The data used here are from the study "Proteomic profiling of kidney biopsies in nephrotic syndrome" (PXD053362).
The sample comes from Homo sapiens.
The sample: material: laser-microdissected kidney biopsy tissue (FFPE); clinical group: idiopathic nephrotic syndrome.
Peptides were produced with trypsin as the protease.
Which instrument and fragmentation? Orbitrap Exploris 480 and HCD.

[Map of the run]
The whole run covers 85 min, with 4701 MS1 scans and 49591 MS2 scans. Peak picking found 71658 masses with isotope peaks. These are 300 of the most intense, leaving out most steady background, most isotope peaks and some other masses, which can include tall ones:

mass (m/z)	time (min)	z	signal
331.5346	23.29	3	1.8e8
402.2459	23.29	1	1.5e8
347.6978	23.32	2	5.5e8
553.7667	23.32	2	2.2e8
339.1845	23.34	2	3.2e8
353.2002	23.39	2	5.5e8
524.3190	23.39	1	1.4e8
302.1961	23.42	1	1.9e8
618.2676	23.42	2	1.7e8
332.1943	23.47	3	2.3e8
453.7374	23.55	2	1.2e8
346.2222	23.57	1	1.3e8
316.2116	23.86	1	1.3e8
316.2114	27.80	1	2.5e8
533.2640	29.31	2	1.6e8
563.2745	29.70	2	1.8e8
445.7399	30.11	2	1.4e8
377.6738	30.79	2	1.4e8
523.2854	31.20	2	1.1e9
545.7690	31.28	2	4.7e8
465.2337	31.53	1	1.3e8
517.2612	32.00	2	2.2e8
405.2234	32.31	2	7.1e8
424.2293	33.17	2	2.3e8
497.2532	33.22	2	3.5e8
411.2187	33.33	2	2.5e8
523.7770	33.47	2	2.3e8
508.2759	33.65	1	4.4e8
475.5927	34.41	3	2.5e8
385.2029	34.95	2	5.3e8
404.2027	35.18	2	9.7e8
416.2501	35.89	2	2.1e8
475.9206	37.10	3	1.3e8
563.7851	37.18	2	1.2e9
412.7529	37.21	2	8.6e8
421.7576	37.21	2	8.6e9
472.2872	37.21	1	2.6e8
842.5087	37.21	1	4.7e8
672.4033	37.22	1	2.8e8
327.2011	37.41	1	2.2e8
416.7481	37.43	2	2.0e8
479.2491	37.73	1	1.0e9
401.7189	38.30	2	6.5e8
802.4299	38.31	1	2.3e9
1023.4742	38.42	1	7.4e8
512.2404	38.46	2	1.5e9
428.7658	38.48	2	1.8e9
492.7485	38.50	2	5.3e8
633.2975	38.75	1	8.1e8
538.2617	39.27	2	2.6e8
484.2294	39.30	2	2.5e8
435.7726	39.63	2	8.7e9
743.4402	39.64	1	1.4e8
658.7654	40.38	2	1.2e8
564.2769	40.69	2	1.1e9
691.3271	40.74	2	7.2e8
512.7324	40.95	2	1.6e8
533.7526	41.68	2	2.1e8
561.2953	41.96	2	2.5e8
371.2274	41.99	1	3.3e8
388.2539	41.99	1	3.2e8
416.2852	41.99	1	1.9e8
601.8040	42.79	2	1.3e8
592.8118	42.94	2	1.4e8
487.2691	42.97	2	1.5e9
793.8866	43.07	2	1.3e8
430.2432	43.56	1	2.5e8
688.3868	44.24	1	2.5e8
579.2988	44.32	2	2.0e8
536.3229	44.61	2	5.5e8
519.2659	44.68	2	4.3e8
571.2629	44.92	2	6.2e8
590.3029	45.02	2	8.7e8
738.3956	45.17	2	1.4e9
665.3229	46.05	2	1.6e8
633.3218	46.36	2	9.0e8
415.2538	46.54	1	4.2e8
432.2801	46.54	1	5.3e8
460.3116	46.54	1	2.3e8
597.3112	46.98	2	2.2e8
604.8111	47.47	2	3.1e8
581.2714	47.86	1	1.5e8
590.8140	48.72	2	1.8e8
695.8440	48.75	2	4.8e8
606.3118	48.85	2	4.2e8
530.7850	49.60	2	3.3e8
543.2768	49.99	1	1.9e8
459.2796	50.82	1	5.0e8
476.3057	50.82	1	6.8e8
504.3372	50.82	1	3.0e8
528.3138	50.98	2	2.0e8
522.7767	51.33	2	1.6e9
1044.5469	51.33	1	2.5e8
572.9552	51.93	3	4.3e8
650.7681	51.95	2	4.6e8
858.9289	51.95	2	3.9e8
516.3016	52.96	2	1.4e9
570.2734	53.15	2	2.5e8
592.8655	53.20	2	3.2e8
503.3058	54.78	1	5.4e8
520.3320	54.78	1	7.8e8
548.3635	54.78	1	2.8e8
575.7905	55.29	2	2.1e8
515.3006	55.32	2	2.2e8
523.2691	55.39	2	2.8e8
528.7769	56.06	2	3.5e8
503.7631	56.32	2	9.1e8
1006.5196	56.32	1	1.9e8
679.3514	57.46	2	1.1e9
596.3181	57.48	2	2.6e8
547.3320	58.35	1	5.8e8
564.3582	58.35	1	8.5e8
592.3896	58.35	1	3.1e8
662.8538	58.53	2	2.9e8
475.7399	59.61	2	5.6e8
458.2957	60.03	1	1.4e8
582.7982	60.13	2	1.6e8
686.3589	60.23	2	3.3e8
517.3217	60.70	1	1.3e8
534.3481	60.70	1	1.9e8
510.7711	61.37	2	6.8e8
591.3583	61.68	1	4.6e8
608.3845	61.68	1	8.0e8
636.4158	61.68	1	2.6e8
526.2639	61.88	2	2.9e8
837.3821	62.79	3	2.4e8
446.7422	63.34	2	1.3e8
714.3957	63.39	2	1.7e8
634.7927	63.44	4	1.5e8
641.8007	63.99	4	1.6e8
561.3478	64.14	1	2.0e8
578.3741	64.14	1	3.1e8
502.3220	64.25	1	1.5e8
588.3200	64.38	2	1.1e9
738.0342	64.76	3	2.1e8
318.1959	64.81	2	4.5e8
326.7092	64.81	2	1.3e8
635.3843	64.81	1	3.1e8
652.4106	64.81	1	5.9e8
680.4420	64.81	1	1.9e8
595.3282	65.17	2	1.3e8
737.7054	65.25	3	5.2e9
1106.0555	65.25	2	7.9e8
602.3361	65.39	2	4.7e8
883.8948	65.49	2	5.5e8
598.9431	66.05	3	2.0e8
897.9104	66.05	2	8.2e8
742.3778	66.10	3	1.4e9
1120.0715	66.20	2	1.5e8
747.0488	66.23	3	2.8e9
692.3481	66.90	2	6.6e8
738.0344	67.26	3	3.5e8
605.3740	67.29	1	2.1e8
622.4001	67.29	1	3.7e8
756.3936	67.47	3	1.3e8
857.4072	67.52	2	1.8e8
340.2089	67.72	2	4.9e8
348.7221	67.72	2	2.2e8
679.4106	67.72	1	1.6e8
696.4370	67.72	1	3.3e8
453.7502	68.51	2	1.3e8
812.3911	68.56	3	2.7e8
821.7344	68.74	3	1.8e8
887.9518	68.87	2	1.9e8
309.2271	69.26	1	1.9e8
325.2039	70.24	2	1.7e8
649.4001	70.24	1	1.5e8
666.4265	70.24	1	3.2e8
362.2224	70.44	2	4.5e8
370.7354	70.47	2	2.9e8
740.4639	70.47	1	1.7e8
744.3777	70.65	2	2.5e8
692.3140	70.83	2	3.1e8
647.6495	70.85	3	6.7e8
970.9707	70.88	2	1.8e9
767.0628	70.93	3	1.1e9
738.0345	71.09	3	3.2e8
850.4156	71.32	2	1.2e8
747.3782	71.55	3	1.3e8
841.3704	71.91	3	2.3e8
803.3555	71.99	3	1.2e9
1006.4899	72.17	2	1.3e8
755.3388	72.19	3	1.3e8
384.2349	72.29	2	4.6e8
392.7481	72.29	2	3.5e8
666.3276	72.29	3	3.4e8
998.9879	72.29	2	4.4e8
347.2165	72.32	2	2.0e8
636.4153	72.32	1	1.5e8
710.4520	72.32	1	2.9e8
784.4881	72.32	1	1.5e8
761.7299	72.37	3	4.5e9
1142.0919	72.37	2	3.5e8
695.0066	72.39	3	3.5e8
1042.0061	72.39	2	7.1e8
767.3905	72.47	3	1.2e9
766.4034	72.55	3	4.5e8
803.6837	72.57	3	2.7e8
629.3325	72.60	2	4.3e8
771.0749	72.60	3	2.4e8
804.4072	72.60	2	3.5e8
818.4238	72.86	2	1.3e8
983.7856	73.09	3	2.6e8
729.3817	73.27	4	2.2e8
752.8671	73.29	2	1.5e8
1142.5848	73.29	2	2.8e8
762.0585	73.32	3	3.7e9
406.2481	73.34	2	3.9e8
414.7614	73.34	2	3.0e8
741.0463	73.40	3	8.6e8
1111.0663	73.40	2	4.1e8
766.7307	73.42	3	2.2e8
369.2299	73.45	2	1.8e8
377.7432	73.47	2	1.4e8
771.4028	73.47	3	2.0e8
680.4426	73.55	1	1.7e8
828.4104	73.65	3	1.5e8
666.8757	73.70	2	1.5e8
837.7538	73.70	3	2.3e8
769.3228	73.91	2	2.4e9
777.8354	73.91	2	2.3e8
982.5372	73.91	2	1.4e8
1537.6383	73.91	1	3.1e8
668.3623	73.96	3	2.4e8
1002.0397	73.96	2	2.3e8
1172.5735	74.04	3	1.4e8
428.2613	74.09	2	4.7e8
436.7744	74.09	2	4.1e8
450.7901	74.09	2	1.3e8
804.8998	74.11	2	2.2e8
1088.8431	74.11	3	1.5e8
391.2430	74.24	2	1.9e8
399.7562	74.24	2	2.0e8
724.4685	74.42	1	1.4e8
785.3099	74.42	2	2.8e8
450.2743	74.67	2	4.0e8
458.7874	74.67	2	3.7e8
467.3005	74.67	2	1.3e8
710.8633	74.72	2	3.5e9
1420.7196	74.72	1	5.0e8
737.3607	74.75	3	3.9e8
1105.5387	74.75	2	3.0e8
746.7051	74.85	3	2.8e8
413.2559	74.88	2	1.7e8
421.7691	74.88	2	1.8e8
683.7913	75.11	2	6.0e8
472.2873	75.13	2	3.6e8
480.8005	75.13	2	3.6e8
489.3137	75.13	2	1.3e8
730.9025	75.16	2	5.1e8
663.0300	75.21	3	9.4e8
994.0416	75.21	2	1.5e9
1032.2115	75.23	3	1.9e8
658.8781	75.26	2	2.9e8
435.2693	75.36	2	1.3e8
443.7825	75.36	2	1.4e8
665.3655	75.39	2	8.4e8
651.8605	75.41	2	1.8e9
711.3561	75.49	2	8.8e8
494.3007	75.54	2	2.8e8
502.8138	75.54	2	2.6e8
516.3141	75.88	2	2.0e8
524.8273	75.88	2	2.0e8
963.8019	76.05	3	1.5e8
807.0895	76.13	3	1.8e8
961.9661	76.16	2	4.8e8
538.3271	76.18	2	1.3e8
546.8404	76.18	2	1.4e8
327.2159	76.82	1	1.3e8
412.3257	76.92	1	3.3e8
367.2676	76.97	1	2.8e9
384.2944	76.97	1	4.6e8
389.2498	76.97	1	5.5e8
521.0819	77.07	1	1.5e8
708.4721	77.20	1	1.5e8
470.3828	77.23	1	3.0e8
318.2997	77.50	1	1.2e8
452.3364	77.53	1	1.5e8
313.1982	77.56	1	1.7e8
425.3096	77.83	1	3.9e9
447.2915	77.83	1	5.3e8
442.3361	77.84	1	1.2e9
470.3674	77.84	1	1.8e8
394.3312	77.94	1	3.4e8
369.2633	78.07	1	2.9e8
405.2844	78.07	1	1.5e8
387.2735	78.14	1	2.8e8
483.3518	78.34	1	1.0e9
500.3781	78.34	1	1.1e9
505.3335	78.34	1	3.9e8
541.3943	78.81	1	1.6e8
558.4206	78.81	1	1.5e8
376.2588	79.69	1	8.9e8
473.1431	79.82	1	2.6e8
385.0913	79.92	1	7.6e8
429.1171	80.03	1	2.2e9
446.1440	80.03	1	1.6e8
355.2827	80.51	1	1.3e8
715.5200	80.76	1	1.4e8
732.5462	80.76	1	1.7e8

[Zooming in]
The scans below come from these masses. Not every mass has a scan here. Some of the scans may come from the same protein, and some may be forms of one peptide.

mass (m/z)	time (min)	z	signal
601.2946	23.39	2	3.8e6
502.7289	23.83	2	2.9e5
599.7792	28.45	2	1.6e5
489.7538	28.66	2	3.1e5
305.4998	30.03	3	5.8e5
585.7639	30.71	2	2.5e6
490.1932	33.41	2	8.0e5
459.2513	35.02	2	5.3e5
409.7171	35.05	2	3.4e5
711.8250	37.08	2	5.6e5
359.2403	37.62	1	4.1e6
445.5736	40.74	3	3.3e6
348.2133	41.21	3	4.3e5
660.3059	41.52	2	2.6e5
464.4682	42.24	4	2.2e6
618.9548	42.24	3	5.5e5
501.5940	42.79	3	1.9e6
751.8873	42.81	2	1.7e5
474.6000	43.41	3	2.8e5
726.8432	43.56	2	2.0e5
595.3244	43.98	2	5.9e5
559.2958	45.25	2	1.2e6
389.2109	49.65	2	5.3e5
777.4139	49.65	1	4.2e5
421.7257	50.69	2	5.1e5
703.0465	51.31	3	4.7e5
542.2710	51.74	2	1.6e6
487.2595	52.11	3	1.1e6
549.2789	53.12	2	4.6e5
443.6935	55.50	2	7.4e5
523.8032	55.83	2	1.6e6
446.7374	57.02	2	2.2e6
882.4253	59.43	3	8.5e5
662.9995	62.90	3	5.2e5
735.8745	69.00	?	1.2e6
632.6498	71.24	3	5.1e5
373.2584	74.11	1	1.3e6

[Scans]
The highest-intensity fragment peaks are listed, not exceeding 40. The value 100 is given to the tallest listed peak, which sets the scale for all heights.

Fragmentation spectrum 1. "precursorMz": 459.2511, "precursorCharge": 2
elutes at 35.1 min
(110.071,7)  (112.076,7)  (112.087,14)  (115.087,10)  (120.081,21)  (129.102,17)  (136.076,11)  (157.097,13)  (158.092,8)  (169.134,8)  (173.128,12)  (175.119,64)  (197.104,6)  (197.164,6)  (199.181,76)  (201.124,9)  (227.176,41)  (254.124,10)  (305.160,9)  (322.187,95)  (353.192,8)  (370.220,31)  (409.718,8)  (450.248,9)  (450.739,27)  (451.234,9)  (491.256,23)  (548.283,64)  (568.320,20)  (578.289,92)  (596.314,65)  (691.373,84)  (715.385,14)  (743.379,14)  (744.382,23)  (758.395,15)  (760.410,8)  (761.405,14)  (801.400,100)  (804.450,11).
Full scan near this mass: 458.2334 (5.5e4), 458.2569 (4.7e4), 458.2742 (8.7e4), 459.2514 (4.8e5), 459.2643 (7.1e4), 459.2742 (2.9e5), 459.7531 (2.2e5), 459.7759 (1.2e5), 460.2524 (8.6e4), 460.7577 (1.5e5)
Peptide matches:
* VGGRPEFR (prob. 0.99)
Source protein: Basement membrane-specific heparan sulfate proteoglycan core protein (HSPG2, P98160)
Peak identities:
y7-NH3+ 801.400
y2+ 322.187
b6+ 596.314
y1+ 175.119
y4+ 548.283
b4+ 370.220
parent-NH3++ 450.739
y6-NH3+ 744.382
imm(F) 120.081
a6+ 568.320
a2+ 129.102
b7+ 743.379
y6+ 761.405
imm(R-NH3) 112.087
a7+ 715.385
b2+ 157.097
y2-NH3+ 305.160
y3+ 451.234
parent-H2O++ 450.248
y1-NH3+ 158.092
y7++ 409.718
b4-NH3+ 353.192

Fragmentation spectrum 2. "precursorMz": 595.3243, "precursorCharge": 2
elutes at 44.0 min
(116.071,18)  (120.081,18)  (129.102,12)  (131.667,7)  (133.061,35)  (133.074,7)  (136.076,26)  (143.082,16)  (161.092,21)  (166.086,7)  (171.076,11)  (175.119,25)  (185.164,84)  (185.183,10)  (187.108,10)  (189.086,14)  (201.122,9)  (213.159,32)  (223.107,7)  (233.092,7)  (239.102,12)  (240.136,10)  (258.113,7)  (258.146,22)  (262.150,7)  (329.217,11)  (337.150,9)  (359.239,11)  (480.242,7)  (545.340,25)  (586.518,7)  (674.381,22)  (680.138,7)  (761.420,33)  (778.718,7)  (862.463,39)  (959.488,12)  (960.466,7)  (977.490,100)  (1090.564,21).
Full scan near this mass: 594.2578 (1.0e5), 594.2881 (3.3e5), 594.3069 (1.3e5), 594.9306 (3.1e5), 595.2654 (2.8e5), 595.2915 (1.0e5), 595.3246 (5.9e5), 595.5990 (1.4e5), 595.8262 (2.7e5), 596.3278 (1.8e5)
Peptide matches:
* VLDTSESVALR (prob. 0.99)
Source protein: Collagen alpha-1(VI) chain (COL6A1, P12109)
Peak identities:
y9+ 977.490
a2+ 185.164
y8+ 862.463
y7+ 761.420
b2+ 213.159
y5+ 545.340
y1+ 175.119
y6+ 674.381
int. SVA 258.146
y10+ 1090.564
int. TS-CO 161.092
int. TS 189.086
y9-H2O+ 959.488
y3+ 359.239
int. TS-H2O 171.076
int. SV 187.108
int. SVA-H2O 240.136
y9-NH3+ 960.466
y9-H2O++ 480.242

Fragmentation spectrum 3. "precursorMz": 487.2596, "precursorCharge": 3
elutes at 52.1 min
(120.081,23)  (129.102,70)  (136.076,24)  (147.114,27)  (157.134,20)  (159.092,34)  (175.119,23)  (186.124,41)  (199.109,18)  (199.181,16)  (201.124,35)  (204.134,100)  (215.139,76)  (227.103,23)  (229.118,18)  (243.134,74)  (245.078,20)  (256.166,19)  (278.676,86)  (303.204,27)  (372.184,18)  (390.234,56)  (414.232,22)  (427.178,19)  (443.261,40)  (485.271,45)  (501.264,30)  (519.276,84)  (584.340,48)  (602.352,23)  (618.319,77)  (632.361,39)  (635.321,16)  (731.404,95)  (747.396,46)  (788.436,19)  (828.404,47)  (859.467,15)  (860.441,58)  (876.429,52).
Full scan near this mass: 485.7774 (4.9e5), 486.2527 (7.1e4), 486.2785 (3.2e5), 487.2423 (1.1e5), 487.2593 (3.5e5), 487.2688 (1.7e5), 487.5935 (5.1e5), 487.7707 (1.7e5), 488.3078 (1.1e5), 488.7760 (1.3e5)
Peptide matches:
* LGKDAVEDLESVGK (prob. 0.99)
Source protein: Dermcidin (DCD, P81605), a common contaminant
Peak identities:
y2+ 204.134
y5+ 519.276
y1-H2O+ 129.102
y4+ 390.234
y8+ 876.429
b6+ 584.340
b8+ 828.404
y7+ 747.396
b5+ 485.271
y2-H2O+ 186.124
y6+ 632.361
y5-H2O+ 501.264
y3+ 303.204
y1+ 147.114
b4+ 414.232
b4-NH3++ 199.109

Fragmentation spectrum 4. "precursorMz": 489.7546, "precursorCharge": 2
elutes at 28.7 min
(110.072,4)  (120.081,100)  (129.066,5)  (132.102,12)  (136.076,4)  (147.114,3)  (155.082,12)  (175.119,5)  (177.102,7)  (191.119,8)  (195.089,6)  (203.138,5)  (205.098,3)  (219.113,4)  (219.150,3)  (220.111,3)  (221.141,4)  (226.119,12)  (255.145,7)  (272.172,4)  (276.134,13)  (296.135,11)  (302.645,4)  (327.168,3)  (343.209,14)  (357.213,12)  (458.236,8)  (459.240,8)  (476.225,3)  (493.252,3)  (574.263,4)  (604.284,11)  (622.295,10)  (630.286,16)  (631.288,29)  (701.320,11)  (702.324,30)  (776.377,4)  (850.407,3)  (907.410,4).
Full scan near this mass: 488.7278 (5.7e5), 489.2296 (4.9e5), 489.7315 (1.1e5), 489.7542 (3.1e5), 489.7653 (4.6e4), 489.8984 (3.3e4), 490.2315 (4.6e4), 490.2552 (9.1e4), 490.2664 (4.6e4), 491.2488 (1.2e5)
Peptide matches:
* GHTPTQPGAL (prob. 0.99)
Source protein: Basement membrane-specific heparan sulfate proteoglycan core protein (HSPG2, P98160)
Peak identities:
b7-NH3+ 702.324
y4+ 357.213
int. PGA 226.119
y1+ 132.102
b3+ 296.135
b6-H2O+ 604.284
b6+ 622.295
b2+ 195.089
y2+ 203.138
b6-H2O++ 302.645
imm(H) 110.072
int. PTQ 327.168
b5-H2O+ 476.225

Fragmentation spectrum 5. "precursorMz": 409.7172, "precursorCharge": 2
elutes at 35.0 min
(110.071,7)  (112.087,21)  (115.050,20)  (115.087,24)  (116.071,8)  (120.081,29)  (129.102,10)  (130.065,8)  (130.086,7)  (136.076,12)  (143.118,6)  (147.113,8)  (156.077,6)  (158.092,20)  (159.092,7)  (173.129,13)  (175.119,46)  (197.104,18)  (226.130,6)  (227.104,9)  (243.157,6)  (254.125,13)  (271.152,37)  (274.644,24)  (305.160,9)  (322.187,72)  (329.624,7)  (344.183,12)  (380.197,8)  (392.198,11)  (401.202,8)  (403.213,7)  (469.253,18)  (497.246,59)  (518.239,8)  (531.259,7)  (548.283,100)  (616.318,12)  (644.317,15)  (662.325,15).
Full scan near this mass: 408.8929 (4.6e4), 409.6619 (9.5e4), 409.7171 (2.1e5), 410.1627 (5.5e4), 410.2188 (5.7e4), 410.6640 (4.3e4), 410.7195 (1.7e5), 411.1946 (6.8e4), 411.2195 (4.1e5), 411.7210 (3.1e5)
Against scan 1, this peptide measures about 99.07 Da lighter. The two peak together, so the shorter may have broken off the longer in the ion source. Shared peaks include scan 1's y1+, y2+ and y4+. Shifted by that mass: scan 1's b4+ to 271.152 (b3+ here), b6+ to 497.246 (b5+ here), b7+ to 644.317 (b6+ here).
Peptide matches:
* GGRPEFR (prob. 0.85)
Source protein: Basement membrane-specific heparan sulfate proteoglycan core protein (HSPG2, P98160)
Peak identities:
y4+ 548.283
y2+ 322.187
b5+ 497.246
y1+ 175.119
b3+ 271.152
imm(F) 120.081
y4++ 274.644
imm(R-NH3) 112.087
b2+ 115.050
y1-NH3+ 158.092
a5+ 469.253
b6+ 644.317
b3-NH3+ 254.125
a6+ 616.318
y5-NH3++ 344.183
y2-NH3+ 305.160
int. PE 227.104
parent-NH3++ 401.202
y4-NH3+ 531.259
a3+ 243.157

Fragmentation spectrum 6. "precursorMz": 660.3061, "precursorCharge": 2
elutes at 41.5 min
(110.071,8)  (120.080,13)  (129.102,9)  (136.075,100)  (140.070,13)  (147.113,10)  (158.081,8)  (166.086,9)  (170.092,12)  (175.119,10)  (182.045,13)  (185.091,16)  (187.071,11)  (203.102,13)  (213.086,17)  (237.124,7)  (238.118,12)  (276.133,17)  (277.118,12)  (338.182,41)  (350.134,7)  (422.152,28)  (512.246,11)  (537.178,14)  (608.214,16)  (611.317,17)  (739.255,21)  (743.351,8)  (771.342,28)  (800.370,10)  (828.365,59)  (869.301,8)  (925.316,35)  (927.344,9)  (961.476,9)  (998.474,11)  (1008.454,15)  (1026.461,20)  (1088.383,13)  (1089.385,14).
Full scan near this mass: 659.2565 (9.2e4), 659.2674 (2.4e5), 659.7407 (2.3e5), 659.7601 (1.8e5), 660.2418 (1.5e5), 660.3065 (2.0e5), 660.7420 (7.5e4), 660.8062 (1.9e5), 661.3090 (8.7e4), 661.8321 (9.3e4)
Peptide matches:
* RPEEVC(+57.02)GPTQF (prob. 0.99)
Source protein: Basement membrane-specific heparan sulfate proteoglycan core protein (HSPG2, P98160)
Peak identities:
b7+ 828.365
b6+ 771.342
b9+ 1026.461
b5+ 611.317
y2-H2O+ 276.133
b9-H2O+ 1008.454
imm(F) 120.080
y2-NH3+ 277.118
a9+ 998.474
b4+ 512.246
a7+ 800.370
y1+ 166.086
a6+ 743.351

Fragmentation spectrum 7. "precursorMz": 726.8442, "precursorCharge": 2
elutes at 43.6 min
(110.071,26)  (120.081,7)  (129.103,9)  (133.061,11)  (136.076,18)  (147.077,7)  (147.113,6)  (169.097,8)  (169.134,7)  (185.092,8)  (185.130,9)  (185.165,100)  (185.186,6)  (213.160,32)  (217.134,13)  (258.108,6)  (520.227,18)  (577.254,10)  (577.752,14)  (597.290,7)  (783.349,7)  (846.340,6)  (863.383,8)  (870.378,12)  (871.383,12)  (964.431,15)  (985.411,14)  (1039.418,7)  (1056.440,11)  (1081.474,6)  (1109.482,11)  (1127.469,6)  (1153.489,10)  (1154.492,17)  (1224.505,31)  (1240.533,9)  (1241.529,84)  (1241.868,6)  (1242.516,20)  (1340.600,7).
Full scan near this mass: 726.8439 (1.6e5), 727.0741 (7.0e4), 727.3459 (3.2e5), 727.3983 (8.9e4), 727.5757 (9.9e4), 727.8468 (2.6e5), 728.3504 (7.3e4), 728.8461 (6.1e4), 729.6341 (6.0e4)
Peptide matches:
* LVSPADSGEYVC(+57.02)R (prob. 0.99)
Source protein: Basement membrane-specific heparan sulfate proteoglycan core protein (HSPG2, P98160)
Peak identities:
a2+ 185.165
b2+ 213.160
imm(Y) 136.076
y8+ 985.411
y7+ isotope 871.383
y7+ 870.378
y9+ 1056.440
y10+ 1153.489
y10++ 577.254
y11+ 1240.533
y4+ 597.290
y9-NH3+ 1039.418
y6+ 783.349

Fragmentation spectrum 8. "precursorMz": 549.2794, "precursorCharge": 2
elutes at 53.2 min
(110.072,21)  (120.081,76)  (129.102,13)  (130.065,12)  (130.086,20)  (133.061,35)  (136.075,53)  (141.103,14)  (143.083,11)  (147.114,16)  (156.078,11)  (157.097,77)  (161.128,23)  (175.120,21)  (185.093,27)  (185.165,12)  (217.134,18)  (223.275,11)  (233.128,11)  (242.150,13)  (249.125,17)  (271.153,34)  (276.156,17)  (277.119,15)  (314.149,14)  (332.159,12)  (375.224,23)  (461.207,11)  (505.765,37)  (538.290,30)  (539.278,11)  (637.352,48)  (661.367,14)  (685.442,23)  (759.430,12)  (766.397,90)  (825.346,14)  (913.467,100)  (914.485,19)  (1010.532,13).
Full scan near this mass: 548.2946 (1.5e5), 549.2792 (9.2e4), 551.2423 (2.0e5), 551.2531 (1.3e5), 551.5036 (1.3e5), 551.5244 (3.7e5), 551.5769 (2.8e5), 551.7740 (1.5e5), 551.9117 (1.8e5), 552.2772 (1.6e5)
Peptide matches: unassigned

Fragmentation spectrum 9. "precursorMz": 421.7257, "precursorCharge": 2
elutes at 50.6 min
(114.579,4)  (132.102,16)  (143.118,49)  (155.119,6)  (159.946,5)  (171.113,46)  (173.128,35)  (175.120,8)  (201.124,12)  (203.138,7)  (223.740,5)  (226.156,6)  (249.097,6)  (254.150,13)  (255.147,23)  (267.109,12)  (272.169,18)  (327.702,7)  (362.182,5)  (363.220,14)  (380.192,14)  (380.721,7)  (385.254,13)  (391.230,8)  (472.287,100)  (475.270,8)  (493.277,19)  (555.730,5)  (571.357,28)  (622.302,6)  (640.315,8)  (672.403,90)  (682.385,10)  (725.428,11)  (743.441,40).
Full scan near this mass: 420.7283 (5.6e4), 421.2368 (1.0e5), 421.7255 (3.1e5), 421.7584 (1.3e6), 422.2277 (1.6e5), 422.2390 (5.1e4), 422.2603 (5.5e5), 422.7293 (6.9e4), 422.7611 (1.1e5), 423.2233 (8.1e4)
Peptide matches:
* EHLLM(+15.99)AL (prob. 0.99)
Source protein: Basement membrane-specific heparan sulfate proteoglycan core protein (HSPG2, P98160)
Peak identities:
b4+ 493.277
y1+ 132.102
b3+ 380.192
b2+ 267.109
b5+ 640.315
b4-H2O+ 475.270
y2+ 203.138
b5-H2O+ 622.302
b2-H2O+ 249.097
b3-H2O+ 362.182

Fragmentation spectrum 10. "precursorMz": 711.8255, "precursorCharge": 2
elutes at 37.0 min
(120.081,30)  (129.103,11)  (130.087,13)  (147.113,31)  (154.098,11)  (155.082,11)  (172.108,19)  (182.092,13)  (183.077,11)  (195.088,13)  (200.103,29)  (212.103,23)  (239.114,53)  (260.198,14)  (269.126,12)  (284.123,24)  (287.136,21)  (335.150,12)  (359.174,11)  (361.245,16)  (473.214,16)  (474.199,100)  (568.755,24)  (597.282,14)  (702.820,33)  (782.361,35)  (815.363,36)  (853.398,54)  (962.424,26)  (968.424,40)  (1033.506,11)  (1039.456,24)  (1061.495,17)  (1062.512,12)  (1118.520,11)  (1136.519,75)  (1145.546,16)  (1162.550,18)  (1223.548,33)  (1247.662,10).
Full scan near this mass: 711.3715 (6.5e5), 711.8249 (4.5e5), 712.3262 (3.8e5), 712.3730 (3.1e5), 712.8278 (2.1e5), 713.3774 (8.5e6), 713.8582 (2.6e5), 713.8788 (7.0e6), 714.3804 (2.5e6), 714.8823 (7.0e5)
Peptide matches:
* QASPADAGQYVC(+57.02)R (prob. 0.99)
Source protein: Basement membrane-specific heparan sulfate proteoglycan core protein (HSPG2, P98160)
Peak identities:
y10+ 1136.519
y7+ 853.398
y8+ 968.424
y6+ 782.361
parent-H2O++ 702.820
y11+ 1223.548
b2+ 200.103
y10++ 568.755
int. PAD 284.123
y9+ 1039.456
b3+ 287.136
a2+ 172.108
y4+ 597.282
b2-H2O+ 182.092
y2+ 335.150
b3-H2O+ 269.126
b2-NH3+ 183.077

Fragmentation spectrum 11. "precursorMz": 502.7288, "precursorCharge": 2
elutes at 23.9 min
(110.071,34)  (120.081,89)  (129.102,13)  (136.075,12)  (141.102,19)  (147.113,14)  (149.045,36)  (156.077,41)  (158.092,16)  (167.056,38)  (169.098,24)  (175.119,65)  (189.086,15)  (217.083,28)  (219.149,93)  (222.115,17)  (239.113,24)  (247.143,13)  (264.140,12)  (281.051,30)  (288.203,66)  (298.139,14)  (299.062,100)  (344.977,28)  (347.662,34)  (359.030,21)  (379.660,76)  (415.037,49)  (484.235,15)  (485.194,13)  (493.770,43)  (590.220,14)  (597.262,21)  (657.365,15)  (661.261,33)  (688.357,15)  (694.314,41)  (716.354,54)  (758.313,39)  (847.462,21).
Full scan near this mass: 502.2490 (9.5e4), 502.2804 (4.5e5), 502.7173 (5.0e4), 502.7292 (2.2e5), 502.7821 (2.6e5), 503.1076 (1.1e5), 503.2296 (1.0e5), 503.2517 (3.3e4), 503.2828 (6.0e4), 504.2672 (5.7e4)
Peptide matches:
* FVPAEM(+15.99)GTH (prob. 0.99)
Source protein: Filamin-A (FLNA, P21333)
Peak identities:
a2+ 219.149
imm(F) 120.081
y7++ 379.660
y1+ 156.077
y7-CH4SO+ 694.314
y7+ 758.313
imm(H) 110.071
y7-CH4SO++ 347.662
y6+ 661.261
y2-H2O+ 239.113
y6-CH4SO+ 597.262
int. PAE 298.139
y5+ 590.220
b2+ 247.143

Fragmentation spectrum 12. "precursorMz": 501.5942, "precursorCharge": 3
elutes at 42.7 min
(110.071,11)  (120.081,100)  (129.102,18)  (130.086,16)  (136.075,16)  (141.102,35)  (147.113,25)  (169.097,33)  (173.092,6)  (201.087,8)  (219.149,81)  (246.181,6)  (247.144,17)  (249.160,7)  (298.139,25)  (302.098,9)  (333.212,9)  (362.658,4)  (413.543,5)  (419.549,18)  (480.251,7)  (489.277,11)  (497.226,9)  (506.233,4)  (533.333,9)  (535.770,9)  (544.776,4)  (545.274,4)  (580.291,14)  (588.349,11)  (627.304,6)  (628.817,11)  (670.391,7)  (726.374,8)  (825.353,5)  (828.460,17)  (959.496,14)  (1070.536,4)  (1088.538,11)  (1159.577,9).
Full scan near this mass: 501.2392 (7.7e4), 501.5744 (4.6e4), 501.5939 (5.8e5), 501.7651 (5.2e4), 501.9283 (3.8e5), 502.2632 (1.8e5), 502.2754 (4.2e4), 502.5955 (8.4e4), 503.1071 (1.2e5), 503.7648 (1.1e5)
Relative to scan 11, the neutral mass is about 498.32 Da heavier. The peaks in common include that scan's b2+. Moved by the same mass, divided by the ion's charge: scan 11's y5+ to 1088.538 (y10+ here), y6+ to 1159.577 (y11+ here), y7++ to 628.817 (y12++ here).
Peptide matches:
* FVPAEMGTHTVSVK (prob. 0.99)
Source protein: Filamin-A (FLNA, P21333)
Peak identities:
imm(F) 120.081
a2+ 219.149
int. PA-CO 141.102
int. PA 169.097
int. PAE 298.139
y1+ 147.113
y1-H2O+ 129.102
y12+++ 419.549
b2+ 247.144
y8+ 828.460
y1-NH3+ 130.086
y9+ 959.496
y11++ 580.291
imm(H) 110.071
y12++ 628.817
y10+ 1088.538
y11+ 1159.577
y3+ 333.212
y10-H2O++ 535.770
y5+ 533.333
int. AE 201.087
y6+ 670.391
y9++ 480.251
int. AE-CO 173.092
y2+ 246.181
y10++ isotope 545.274
y10-H2O+ 1070.536
y10++ 544.776

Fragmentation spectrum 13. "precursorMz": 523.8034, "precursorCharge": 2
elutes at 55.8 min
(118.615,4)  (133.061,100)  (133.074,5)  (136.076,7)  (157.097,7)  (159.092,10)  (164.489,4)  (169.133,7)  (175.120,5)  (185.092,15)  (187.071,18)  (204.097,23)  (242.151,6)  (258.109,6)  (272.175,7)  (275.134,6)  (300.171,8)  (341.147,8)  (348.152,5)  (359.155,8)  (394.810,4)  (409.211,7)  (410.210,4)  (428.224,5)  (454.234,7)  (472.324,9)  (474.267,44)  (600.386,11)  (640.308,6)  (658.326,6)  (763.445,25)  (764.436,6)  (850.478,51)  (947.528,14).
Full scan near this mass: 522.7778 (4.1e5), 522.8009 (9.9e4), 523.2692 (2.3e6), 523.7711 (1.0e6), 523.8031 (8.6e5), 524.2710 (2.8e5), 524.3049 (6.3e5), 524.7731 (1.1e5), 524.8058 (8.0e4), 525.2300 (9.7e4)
Peptide matches:
* VPSYQALLR (prob. 0.99)
Source protein: Collagen alpha-1(VI) chain (COL6A1, P12109)
Peak identities:
y7+ 850.478
y8++ 474.267
y6+ 763.445
y8+ 947.528
y5+ 600.386
y4+ 472.324
imm(Y) 136.076
a2+ 169.133
y1+ 175.120

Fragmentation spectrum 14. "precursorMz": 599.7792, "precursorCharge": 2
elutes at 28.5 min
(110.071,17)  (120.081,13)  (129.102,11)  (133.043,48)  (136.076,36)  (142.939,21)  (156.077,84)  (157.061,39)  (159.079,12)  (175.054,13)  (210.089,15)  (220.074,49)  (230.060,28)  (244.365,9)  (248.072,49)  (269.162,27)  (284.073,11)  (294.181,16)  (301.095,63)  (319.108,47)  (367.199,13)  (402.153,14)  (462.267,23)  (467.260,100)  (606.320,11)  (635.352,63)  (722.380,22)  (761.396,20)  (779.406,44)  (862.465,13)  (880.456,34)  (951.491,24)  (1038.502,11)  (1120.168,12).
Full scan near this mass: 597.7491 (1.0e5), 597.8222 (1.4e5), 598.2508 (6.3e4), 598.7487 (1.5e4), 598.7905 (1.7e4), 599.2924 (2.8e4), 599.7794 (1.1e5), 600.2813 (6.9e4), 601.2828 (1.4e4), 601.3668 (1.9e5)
Peptide matches:
* C(+57.02)SATGSPAPTIH (prob. 0.99)
Source protein: Basement membrane-specific heparan sulfate proteoglycan core protein (HSPG2, P98160)
Peak identities:
y4+ 467.260
y1+ 156.077
b3-H2O+ 301.095
y6+ 635.352
b2+ 248.072
a2+ 220.074
a1+ 133.043
b3+ 319.108
y8+ 779.406
y9+ 880.456
b2-H2O+ 230.060
y2+ 269.162
y10+ 951.491
y7+ 722.380
y8-H2O+ 761.396
imm(H) 110.071
int. PAPT 367.199

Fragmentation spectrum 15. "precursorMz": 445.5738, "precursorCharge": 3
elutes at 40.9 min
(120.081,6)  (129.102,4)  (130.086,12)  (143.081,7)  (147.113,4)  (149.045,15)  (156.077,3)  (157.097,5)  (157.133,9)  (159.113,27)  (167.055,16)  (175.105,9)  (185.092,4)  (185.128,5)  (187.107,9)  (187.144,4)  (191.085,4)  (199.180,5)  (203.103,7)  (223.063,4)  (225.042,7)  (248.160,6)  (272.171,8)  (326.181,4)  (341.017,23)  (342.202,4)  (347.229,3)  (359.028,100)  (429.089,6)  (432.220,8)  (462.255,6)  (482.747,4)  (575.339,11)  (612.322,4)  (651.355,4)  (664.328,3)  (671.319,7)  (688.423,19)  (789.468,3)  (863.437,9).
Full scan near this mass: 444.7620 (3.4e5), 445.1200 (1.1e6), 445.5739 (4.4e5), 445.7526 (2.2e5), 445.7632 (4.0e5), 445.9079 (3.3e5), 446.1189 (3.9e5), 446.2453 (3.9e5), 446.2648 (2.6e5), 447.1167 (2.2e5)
Peptide matches:
* SVAITPDHLEPR (prob. 0.75)
Source protein: Collagen alpha-1(VI) chain (COL6A1, P12109), if the peptide is right
Peak identities:
a2+ 159.113
y7+ 863.437
b2+ 187.107
y2+ 272.171
y7++ 432.220
y5+ 651.355
y8++ 482.747
y5++ 326.181

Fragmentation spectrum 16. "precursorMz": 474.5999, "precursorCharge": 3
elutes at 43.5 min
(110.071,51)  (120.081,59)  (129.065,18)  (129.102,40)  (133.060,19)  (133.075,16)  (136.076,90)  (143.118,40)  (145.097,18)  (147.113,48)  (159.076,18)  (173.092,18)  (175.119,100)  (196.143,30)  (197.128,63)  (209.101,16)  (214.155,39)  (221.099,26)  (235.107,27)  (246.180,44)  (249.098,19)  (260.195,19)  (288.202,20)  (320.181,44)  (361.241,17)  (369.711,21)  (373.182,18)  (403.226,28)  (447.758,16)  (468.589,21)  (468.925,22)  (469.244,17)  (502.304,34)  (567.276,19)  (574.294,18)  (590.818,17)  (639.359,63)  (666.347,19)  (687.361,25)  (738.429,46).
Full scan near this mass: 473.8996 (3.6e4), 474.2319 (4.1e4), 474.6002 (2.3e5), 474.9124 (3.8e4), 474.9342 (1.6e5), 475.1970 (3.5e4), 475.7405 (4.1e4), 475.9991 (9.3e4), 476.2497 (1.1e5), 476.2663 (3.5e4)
Peptide matches:
* QIATNGVVHVIDR (prob. 0.99)
Source protein: Periostin (POSTN, Q15063)
Peak identities:
y1+ 175.119
y5+ 639.359
imm(H) 110.071
y6+ 738.429
y5++ 320.181
a2+ 214.155
y4+ 502.304
y3+ 403.226
parent-NH3+++ 468.925
parent-H2O+++ 468.589
y6++ 369.711
b7-H2O+ 666.347
int. AT-CO 145.097
int. AT 173.092
y11++ 590.818
y8++ 447.758

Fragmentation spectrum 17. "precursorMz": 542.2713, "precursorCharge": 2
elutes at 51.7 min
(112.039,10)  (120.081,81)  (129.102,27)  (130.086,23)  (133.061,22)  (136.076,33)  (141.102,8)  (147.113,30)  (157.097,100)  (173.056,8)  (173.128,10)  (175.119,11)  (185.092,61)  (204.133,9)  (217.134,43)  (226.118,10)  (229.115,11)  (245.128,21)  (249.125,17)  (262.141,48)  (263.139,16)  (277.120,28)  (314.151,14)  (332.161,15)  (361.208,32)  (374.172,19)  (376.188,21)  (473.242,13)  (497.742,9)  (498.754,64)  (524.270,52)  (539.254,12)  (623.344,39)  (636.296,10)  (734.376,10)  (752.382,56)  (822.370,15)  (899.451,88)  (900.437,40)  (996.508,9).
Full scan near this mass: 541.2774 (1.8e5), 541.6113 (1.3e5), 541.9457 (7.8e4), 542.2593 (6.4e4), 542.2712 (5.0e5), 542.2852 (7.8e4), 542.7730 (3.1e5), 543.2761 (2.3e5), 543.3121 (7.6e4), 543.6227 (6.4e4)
Peptide matches:
* SPFEVYVDK (prob. 0.99)
Source protein: Filamin-A (FLNA, P21333)
Peak identities:
a2+ 157.097
y7+ 899.451
imm(F) 120.081
y8++ 498.754
b2+ 185.092
y6+ 752.382
y4+ 524.270
y2+ 262.141
int. PF-CO 217.134
y5+ 623.344
imm(Y) 136.076
y3+ 361.208
y1+ 147.113
int. FE 277.120
y1-H2O+ 129.102
y1-NH3+ 130.086
int. PF 245.128
int. FEV 376.188
int. PFE 374.172
int. FE-CO 249.125
int. VY 263.139
b3+ 332.161
b3-H2O+ 314.151
int. PFEV 473.242
int. FEVY 539.254
y6-H2O+ 734.376
y8+ 996.508

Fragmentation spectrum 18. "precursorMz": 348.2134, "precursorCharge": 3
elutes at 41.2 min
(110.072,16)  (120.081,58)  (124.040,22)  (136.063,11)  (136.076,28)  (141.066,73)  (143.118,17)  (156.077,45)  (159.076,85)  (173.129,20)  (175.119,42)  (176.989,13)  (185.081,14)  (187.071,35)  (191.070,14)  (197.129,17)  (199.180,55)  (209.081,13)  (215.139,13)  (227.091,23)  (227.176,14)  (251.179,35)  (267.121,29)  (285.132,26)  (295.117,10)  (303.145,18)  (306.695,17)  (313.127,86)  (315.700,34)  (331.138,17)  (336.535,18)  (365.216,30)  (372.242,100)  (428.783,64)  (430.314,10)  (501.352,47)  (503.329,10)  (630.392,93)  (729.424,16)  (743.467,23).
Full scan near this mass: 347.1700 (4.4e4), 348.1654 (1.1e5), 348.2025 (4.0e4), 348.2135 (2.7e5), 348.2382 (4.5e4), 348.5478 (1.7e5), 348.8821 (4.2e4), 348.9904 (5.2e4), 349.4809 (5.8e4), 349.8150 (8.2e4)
Peptide matches:
* GELLEAIK(+14.02)R (prob. 0.90)
Source protein: Superoxide dismutase [Mn], mitochondrial (SOD2, P04179)
Peak identities:
y6++ 372.242
y5+ 630.392
a2+ 159.076
y7++ 428.783
int. LL-CO 199.180
y4+ 501.352
y1+ 175.119
b2+ 187.071
y4++ 251.179
y5++ 315.700
y5-H2O++ 306.695
int. LL 227.176
y3+ 430.314

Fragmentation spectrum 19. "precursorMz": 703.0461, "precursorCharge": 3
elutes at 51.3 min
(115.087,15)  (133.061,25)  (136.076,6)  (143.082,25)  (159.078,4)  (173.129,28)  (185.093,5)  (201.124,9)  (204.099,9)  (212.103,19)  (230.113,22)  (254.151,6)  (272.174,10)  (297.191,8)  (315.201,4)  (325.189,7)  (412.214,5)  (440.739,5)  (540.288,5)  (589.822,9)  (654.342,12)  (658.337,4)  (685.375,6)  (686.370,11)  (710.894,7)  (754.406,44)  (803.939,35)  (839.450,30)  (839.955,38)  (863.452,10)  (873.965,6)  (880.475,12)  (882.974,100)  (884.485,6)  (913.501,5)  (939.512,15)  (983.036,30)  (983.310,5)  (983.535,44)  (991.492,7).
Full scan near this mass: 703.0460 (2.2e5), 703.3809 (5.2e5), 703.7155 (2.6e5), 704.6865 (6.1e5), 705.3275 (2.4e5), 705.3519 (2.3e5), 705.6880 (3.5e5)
Peptide matches:
* AASISAVSLEVAQPGPSNRPR (prob. 0.99)
Source protein: Basement membrane-specific heparan sulfate proteoglycan core protein (HSPG2, P98160)
Peak identities:
y17++ 882.974
y14++ 754.406
y19++ isotope 983.535
y16++ isotope 839.955
y15++ 803.939
y19++ 983.036
y16++ 839.450
int. SI-CO 173.129
b2+ 143.082
b3+ 230.113
b3-H2O+ 212.103
y18++ 939.512
a2+ 115.087
y12++ 654.342
y8+ 880.475
y8-NH3+ 863.452
y2+ 272.174
int. SI 201.124
y11++ 589.822
b4-H2O+ 325.189
y9-NH3+ 991.492
y13++ 710.894
y17-H2O++ 873.965
int. PS 185.093
y8++ 440.739
b5-H2O+ 412.214
y10++ 540.288
int. AS 159.078

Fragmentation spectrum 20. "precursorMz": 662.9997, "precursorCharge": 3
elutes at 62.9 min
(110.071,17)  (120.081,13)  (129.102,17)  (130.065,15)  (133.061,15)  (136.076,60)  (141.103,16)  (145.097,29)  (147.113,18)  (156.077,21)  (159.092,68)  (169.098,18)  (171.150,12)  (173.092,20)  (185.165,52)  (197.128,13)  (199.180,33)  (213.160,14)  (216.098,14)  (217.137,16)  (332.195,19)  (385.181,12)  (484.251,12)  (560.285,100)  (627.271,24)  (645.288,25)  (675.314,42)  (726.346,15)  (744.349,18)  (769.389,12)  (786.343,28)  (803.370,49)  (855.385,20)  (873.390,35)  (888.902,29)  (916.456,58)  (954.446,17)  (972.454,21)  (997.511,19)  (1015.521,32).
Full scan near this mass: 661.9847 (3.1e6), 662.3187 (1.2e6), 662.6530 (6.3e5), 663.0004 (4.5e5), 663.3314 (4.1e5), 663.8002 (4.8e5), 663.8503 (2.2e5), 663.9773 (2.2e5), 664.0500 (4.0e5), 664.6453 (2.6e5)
Peptide matches:
* TAGAGTGEVEVVIQDPMGQK (prob. 0.99)
Source protein: Filamin-A (FLNA, P21333)
Peak identities:
y5+ 560.285
y8+ 916.456
int. VI-CO 185.165
y7+ 803.370
y6+ 675.314
b10+ 873.390
y9+ 1015.521
a2+ 145.097
y7-NH3+ 786.343
b8+ 645.288
b8-H2O+ 627.271
b11+ 972.454
b2+ 173.092
b10-H2O+ 855.385
y3+ 332.195
y9-H2O+ 997.511
y1+ 147.113
b9+ 744.349
y1-H2O+ 129.102
b11-H2O+ 954.446
b9-H2O+ 726.346
int. GTG 216.098
int. VI 213.160

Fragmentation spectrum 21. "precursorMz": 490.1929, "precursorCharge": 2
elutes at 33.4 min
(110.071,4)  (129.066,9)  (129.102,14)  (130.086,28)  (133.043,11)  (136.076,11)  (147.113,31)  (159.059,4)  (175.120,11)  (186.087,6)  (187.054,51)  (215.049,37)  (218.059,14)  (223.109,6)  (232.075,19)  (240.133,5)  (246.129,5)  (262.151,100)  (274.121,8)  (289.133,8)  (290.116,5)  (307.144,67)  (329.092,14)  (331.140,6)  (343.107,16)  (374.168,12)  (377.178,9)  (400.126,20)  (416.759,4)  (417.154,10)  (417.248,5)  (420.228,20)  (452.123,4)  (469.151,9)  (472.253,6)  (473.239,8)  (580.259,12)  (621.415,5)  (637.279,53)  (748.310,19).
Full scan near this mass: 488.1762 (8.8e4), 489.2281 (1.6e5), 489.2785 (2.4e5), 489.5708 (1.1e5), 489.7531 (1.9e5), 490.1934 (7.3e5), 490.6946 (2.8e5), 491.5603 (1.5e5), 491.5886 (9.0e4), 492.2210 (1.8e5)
Peptide matches:
* C(+39.99)AQGC(+57.02)IC(+57.02)K (prob. 0.75)
Source protein: Metallothionein-2 (MT2A, P02795) (or a close relative), if the peptide is right
Peak identities:
y2+ 307.144
y5+ 637.279
a2+ 187.054
b2+ 215.049
y1+ 147.113
y1-NH3+ 130.086
y3+ 420.228
b4+ 400.126
y6-NH3+ 748.310
b3+ 343.107
y1-H2O+ 129.102
int. GC(+57.02) 218.059
y4+ 580.259
imm(C(cam)) 133.043
int. AQGC(+57.02) 417.154
y2-H2O+ 289.133
int. C(+57.02)I 274.121
int. QG 186.087
y2-NH3+ 290.116
int. C(+57.02)I-CO 246.129

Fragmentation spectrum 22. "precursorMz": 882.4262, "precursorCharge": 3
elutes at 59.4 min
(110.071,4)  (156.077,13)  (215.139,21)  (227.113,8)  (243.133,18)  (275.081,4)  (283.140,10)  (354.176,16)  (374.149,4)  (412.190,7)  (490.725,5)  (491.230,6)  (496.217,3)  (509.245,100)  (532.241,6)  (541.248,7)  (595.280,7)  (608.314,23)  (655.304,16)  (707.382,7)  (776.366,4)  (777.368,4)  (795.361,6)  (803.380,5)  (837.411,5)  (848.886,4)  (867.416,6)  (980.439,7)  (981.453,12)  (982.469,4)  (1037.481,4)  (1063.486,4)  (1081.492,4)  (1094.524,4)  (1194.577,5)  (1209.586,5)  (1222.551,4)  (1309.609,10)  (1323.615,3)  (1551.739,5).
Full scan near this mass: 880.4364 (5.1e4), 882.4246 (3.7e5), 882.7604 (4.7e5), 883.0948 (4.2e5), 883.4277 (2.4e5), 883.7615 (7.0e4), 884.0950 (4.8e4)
Peptide matches:
* IEPSSSHVAEGQTLDLNC(+57.02)VVPGQAH (prob. 0.99)
Source protein: Basement membrane-specific heparan sulfate proteoglycan core protein (HSPG2, P98160)
Peak identities:
y5+ 509.245
y6+ 608.314
a2+ 215.139
b2+ 243.133
int. PGQA 354.176
y1+ 156.077
y9+ 981.453
int. PGQ 283.140
y2+ 227.113
int. PSSSHV 595.280
y4+ 412.190
y7+ 707.382
y8+ 867.416
y9++ 491.230
b8+ 837.411
a12+ 1194.577
b15+ 1551.739
b12+ 1222.551
b11+ 1094.524
imm(H) 110.071
int. NC(+57.02)V 374.149
b15++ 776.366
int. NC(+57.02) 275.081
b10+ 1037.481
int. PSSSH 496.217
b13+ 1323.615

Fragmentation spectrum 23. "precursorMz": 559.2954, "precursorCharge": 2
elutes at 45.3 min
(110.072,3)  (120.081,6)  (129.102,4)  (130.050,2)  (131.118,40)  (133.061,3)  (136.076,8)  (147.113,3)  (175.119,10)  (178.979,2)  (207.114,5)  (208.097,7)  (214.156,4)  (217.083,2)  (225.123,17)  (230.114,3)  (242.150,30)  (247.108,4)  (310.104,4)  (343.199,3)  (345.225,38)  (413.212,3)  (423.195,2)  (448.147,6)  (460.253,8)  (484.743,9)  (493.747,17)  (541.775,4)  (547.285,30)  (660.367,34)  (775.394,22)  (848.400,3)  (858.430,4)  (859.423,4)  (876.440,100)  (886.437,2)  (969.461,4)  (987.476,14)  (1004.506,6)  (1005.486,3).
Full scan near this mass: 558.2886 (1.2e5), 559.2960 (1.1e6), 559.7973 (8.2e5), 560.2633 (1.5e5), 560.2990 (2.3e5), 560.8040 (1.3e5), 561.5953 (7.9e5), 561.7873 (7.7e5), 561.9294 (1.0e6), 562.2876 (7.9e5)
Peptide matches:
* LQTDLSDGLR (prob. 0.99)
Source protein: Filamin-A (FLNA, P21333) (or a close relative)
Peak identities:
y8+ 876.440
y3+ 345.225
y6+ 660.367
y5+ 547.285
b2+ 242.150
y7+ 775.394
b2-NH3+ 225.123
y9-H2O++ 493.747
y9-NH3+ 987.476
y1+ 175.119
y4+ 460.253
y9+ 1004.506
a2+ 214.156
y8-NH3+ 859.423
y8-H2O+ 858.430
int. QT 230.114
b3+ 343.199
int. TD 217.083

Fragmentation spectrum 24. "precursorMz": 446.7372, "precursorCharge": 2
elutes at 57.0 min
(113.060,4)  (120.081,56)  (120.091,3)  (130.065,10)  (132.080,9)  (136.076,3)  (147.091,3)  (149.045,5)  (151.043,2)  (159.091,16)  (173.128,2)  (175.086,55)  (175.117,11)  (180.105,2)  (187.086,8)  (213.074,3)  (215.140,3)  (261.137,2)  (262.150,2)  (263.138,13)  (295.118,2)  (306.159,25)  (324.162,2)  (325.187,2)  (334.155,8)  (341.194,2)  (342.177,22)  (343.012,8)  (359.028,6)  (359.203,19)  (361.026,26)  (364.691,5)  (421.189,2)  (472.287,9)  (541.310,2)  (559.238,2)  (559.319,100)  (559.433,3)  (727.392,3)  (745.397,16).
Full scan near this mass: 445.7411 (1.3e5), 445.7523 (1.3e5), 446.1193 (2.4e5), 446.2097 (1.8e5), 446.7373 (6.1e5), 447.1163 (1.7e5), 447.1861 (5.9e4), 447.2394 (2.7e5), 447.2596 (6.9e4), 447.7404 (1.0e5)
Peptide matches:
* FWSLPSR (prob. 0.99)
Source protein: Basement membrane-specific heparan sulfate proteoglycan core protein (HSPG2, P98160)
Peak identities:
y5+ 559.319
imm(F) 120.081
a2+ 306.159
y3-NH3+ 342.177
y3+ 359.203
y6+ 745.397
imm(W) 159.091
y1+ 175.117
y4+ 472.287
b2+ 334.155
y6-NH3++ 364.691
y6-H2O+ 727.392
y5-H2O+ 541.310
y3-H2O+ 341.194
y2+ 262.150
b3+ 421.189

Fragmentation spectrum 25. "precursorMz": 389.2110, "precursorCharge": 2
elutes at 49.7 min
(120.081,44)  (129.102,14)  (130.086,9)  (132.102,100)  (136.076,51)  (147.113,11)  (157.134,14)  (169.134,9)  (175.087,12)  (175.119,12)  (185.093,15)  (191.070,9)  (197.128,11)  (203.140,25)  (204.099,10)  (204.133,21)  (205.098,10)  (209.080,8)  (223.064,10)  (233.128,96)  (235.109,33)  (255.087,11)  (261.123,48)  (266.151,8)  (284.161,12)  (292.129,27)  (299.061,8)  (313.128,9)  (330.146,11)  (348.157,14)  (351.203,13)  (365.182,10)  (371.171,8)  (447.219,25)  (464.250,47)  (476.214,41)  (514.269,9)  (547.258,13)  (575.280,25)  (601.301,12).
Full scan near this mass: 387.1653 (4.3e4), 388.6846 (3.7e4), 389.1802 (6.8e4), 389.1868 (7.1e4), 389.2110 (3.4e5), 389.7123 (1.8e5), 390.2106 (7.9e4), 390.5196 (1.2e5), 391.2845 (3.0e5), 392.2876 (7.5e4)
Peptide matches:
* VPSYQAL (prob. 0.95)
Source protein: Collagen alpha-1(VI) chain (COL6A1, P12109)
Peak identities:
y1+ 132.102
imm(Y) 136.076
int. PSYQ 476.214
y2+ 203.140
b5+ 575.280
b4+ 447.219
int. PSY 348.157
b3+ 284.161
int. PSY-H2O 330.146
b2+ 197.128
a2+ 169.134
b3-H2O+ 266.151

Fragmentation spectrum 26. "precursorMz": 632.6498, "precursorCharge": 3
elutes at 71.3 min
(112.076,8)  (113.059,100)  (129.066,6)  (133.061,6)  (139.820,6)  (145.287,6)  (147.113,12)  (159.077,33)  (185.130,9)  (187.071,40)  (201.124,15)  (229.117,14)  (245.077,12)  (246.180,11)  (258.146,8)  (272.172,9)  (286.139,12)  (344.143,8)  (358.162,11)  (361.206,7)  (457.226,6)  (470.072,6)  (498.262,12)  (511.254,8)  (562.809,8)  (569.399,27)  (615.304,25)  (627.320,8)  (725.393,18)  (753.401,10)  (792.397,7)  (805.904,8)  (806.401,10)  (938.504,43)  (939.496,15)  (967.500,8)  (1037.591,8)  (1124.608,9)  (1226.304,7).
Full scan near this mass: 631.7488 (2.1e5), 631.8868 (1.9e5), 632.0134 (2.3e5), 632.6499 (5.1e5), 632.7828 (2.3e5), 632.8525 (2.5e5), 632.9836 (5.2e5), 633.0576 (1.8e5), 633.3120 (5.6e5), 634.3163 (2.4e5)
Peptide matches:
* DAVEDLESVGK(+27.99)GAVHDVK (prob. 0.90)
Source protein: Dermcidin (DCD, P81605), a common contaminant
Peak identities:
y9+ 938.504
b2+ 187.071
a2+ 159.077
y7+ 725.393
int. VE-CO 201.124
int. VE 229.117
int. ED 245.077
y1+ 147.113
y4+ 498.262
b3+ 286.139
int. EDL 358.162
y2+ 246.180
y15++ isotope 806.401
y11+ 1124.608
a3+ 258.146
y10+ 1037.591
y12++ 627.320
int. VED 344.143
y15++ 805.904
y11++ 562.809
y3+ 361.206
int. VEDL 457.226
int. GA 129.066

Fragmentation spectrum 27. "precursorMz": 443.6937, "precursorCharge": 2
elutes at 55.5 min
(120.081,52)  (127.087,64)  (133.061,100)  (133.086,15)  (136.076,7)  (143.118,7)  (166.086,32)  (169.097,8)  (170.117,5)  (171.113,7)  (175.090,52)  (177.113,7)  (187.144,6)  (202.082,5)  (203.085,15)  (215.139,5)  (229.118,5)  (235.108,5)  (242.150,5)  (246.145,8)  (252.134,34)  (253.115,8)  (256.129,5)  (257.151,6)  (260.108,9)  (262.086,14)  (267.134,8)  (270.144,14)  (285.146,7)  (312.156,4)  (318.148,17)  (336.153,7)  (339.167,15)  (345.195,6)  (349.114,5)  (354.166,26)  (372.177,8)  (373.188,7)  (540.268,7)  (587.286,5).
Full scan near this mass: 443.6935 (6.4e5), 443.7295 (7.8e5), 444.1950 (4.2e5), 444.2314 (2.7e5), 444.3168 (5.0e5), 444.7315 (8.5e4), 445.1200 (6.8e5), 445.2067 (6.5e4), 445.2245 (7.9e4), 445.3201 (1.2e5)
Peptide matches:
* AMGIM(+15.99)NSF (prob. 0.98)
Source protein: Histone H2B type 1-D (H2BC5, P58876) (or a close relative)
Peak identities:
a2+ 175.090
imm(F) 120.081
y1+ 166.086
int. GIM(+15.99) 318.148
b2+ 203.085
b3+ 260.108
y2+ 253.115
b4+ 373.188
a4+ 345.195
y2-H2O+ 235.108

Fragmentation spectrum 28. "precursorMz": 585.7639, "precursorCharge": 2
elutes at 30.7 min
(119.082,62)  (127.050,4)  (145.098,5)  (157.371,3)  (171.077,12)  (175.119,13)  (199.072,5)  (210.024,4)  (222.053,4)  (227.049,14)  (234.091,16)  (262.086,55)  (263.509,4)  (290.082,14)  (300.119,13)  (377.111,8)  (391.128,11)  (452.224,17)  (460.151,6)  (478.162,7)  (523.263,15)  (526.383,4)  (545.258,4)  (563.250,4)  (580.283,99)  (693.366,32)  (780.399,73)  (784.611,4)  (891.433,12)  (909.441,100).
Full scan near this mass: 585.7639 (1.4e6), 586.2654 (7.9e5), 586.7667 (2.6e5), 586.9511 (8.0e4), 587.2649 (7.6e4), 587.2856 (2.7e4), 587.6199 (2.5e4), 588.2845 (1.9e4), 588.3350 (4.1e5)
Peptide matches:
* TC(+57.02)ESLGAGGYR (prob. 0.99)
Source protein: Basement membrane-specific heparan sulfate proteoglycan core protein (HSPG2, P98160)
Peak identities:
y9+ 909.441
y6+ 580.283
y8+ 780.399
b2+ 262.086
y7+ 693.366
y4+ 452.224
a2+ 234.091
y5+ 523.263
int. C(+57.02)E 290.082
y1+ 175.119
y9-H2O+ 891.433
b3+ 391.128
int. C(+57.02)ES 377.111
b4+ 478.162
b4-H2O+ 460.151

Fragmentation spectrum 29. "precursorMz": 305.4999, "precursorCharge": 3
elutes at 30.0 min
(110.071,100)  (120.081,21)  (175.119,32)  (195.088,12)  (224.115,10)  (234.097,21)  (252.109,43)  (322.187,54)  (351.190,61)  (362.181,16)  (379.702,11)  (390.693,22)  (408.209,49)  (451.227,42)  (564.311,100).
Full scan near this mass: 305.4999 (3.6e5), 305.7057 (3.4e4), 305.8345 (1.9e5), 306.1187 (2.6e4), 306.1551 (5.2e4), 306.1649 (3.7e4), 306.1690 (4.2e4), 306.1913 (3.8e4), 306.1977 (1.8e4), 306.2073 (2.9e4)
Peptide matches:
* VGGHLEFR (prob. 0.99)
Source protein: Basement membrane-specific heparan sulfate proteoglycan core protein (HSPG2, P98160)
Peak identities:
imm(H) 110.071
y4+ 564.311
y5++ 351.190
y2+ 322.187
y7++ 408.209
int. GGH 252.109
y3+ 451.227
y1+ 175.119
imm(F) 120.081
int. GH 195.088
y6++ 379.702

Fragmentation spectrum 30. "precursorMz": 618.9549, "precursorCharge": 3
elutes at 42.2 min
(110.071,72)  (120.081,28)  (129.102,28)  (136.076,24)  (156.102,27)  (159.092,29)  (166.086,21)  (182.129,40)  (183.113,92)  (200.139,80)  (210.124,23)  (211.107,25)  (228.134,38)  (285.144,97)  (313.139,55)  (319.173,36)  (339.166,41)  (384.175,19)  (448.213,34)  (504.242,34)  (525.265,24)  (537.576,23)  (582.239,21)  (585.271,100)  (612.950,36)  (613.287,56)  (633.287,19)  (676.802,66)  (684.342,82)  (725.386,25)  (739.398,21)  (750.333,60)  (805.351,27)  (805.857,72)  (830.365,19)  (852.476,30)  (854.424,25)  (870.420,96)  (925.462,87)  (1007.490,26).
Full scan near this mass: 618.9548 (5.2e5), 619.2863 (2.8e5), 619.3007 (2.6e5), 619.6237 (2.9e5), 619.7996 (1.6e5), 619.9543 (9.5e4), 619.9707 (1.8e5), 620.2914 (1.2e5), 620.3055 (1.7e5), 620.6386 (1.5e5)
Peptide matches:
* QVQFSEEHWVHESGR (prob. 0.99)
Source protein: Basement membrane-specific heparan sulfate proteoglycan core protein (HSPG2, P98160)
Peak identities:
y5+ 585.271
y7+ 870.420
y6+ 684.342
a2+ 200.139
y13-NH3++ 805.857
imm(H) 110.071
y11++ 676.802
y12++ 750.333
parent-NH3+++ 613.287
b3-NH3+ 339.166
b2+ 228.134
y3+ 319.173
parent-H2O+++ 612.950
y8++ 504.242
y4+ 448.213
imm(W) 159.092
imm(F) 120.081
y13-H2O++ 805.351
y8+ 1007.490
b2-NH3+ 211.107
b2-H2O+ 210.124
y10++ 633.287
b7-H2O+ 830.365

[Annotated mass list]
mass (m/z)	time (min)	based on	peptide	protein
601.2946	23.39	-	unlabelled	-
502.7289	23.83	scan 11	FVPAEM(+15.99)GTH	FLNA
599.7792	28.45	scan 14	C(+57.02)SATGSPAPTIH	HSPG2
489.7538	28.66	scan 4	GHTPTQPGAL	HSPG2
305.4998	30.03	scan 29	VGGHLEFR	HSPG2
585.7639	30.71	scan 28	TC(+57.02)ESLGAGGYR	HSPG2
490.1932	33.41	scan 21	C(+39.99)AQGC(+57.02)IC(+57.02)K (uncertain)	MT2A (or a close relative), if the peptide is right
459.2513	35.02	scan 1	VGGRPEFR	HSPG2
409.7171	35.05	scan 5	GGRPEFR	HSPG2
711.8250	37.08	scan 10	QASPADAGQYVC(+57.02)R	HSPG2
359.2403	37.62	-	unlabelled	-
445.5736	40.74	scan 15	SVAITPDHLEPR (uncertain)	COL6A1, if the peptide is right
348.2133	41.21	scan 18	GELLEAIK(+14.02)R	SOD2
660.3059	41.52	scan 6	RPEEVC(+57.02)GPTQF	HSPG2
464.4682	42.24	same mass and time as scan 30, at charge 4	QVQFSEEHWVHESGR	HSPG2
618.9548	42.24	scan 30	QVQFSEEHWVHESGR	HSPG2
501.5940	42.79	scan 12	FVPAEMGTHTVSVK	FLNA
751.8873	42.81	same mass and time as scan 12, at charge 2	FVPAEMGTHTVSVK	FLNA
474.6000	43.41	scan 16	QIATNGVVHVIDR	POSTN
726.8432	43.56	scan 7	LVSPADSGEYVC(+57.02)R	HSPG2
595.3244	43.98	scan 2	VLDTSESVALR	COL6A1
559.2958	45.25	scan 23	LQTDLSDGLR	FLNA (or a close relative)
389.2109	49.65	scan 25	VPSYQAL	COL6A1
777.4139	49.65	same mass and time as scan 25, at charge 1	VPSYQAL	COL6A1
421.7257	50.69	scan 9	EHLLM(+15.99)AL	HSPG2
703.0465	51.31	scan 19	AASISAVSLEVAQPGPSNRPR	HSPG2
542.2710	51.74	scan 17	SPFEVYVDK	FLNA
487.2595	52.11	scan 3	LGKDAVEDLESVGK	DCD, a contaminant
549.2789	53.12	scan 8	unlabelled	-
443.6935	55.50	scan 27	AMGIM(+15.99)NSF	H2BC5 (or a close relative)
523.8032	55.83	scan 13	VPSYQALLR	COL6A1
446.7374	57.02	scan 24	FWSLPSR	HSPG2
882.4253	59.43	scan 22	IEPSSSHVAEGQTLDLNC(+57.02)VVPGQAH	HSPG2
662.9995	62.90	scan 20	TAGAGTGEVEVVIQDPMGQK	FLNA
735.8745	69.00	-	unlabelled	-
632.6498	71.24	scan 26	DAVEDLESVGK(+27.99)GAVHDVK	DCD, a contaminant
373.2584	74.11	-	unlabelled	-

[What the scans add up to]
- Scans 1, 4, 5, 6, 7, 9, 10, 14, 19, 22, 24, 28, 29 and 30: 14 peptides of Basement membrane-specific heparan sulfate proteoglycan core protein (HSPG2, P98160). These scans cover residues 363-373, 648-657, 661-675, 990-996, 1075-1081, 1503-1523, 1627-1637, 2156-2180, 2300-2312, 2980-2992, 3233-3244, 3729-3736 and 3985-3992 of its 4391 residues.
- Scans 2, 13 and 25: 3 peptides of Collagen alpha-1(VI) chain (COL6A1, P12109). These scans cover residues 41-51 and 1006-1014 of its 1028 residues. Scan 15 may belong here too.
- Scans 3 and 26: 2 peptides of Dermcidin (DCD, P81605), a common contaminant. These scans cover residues 83-103 of its 110 residues.
- Scans 11, 12, 17, 20 and 23: 5 peptides of Filamin-A (FLNA, P21333). These scans cover residues 67-76, 368-376, 408-427 and 2202-2215 of its 2647 residues. 1 of the peptides could also come from a close relative.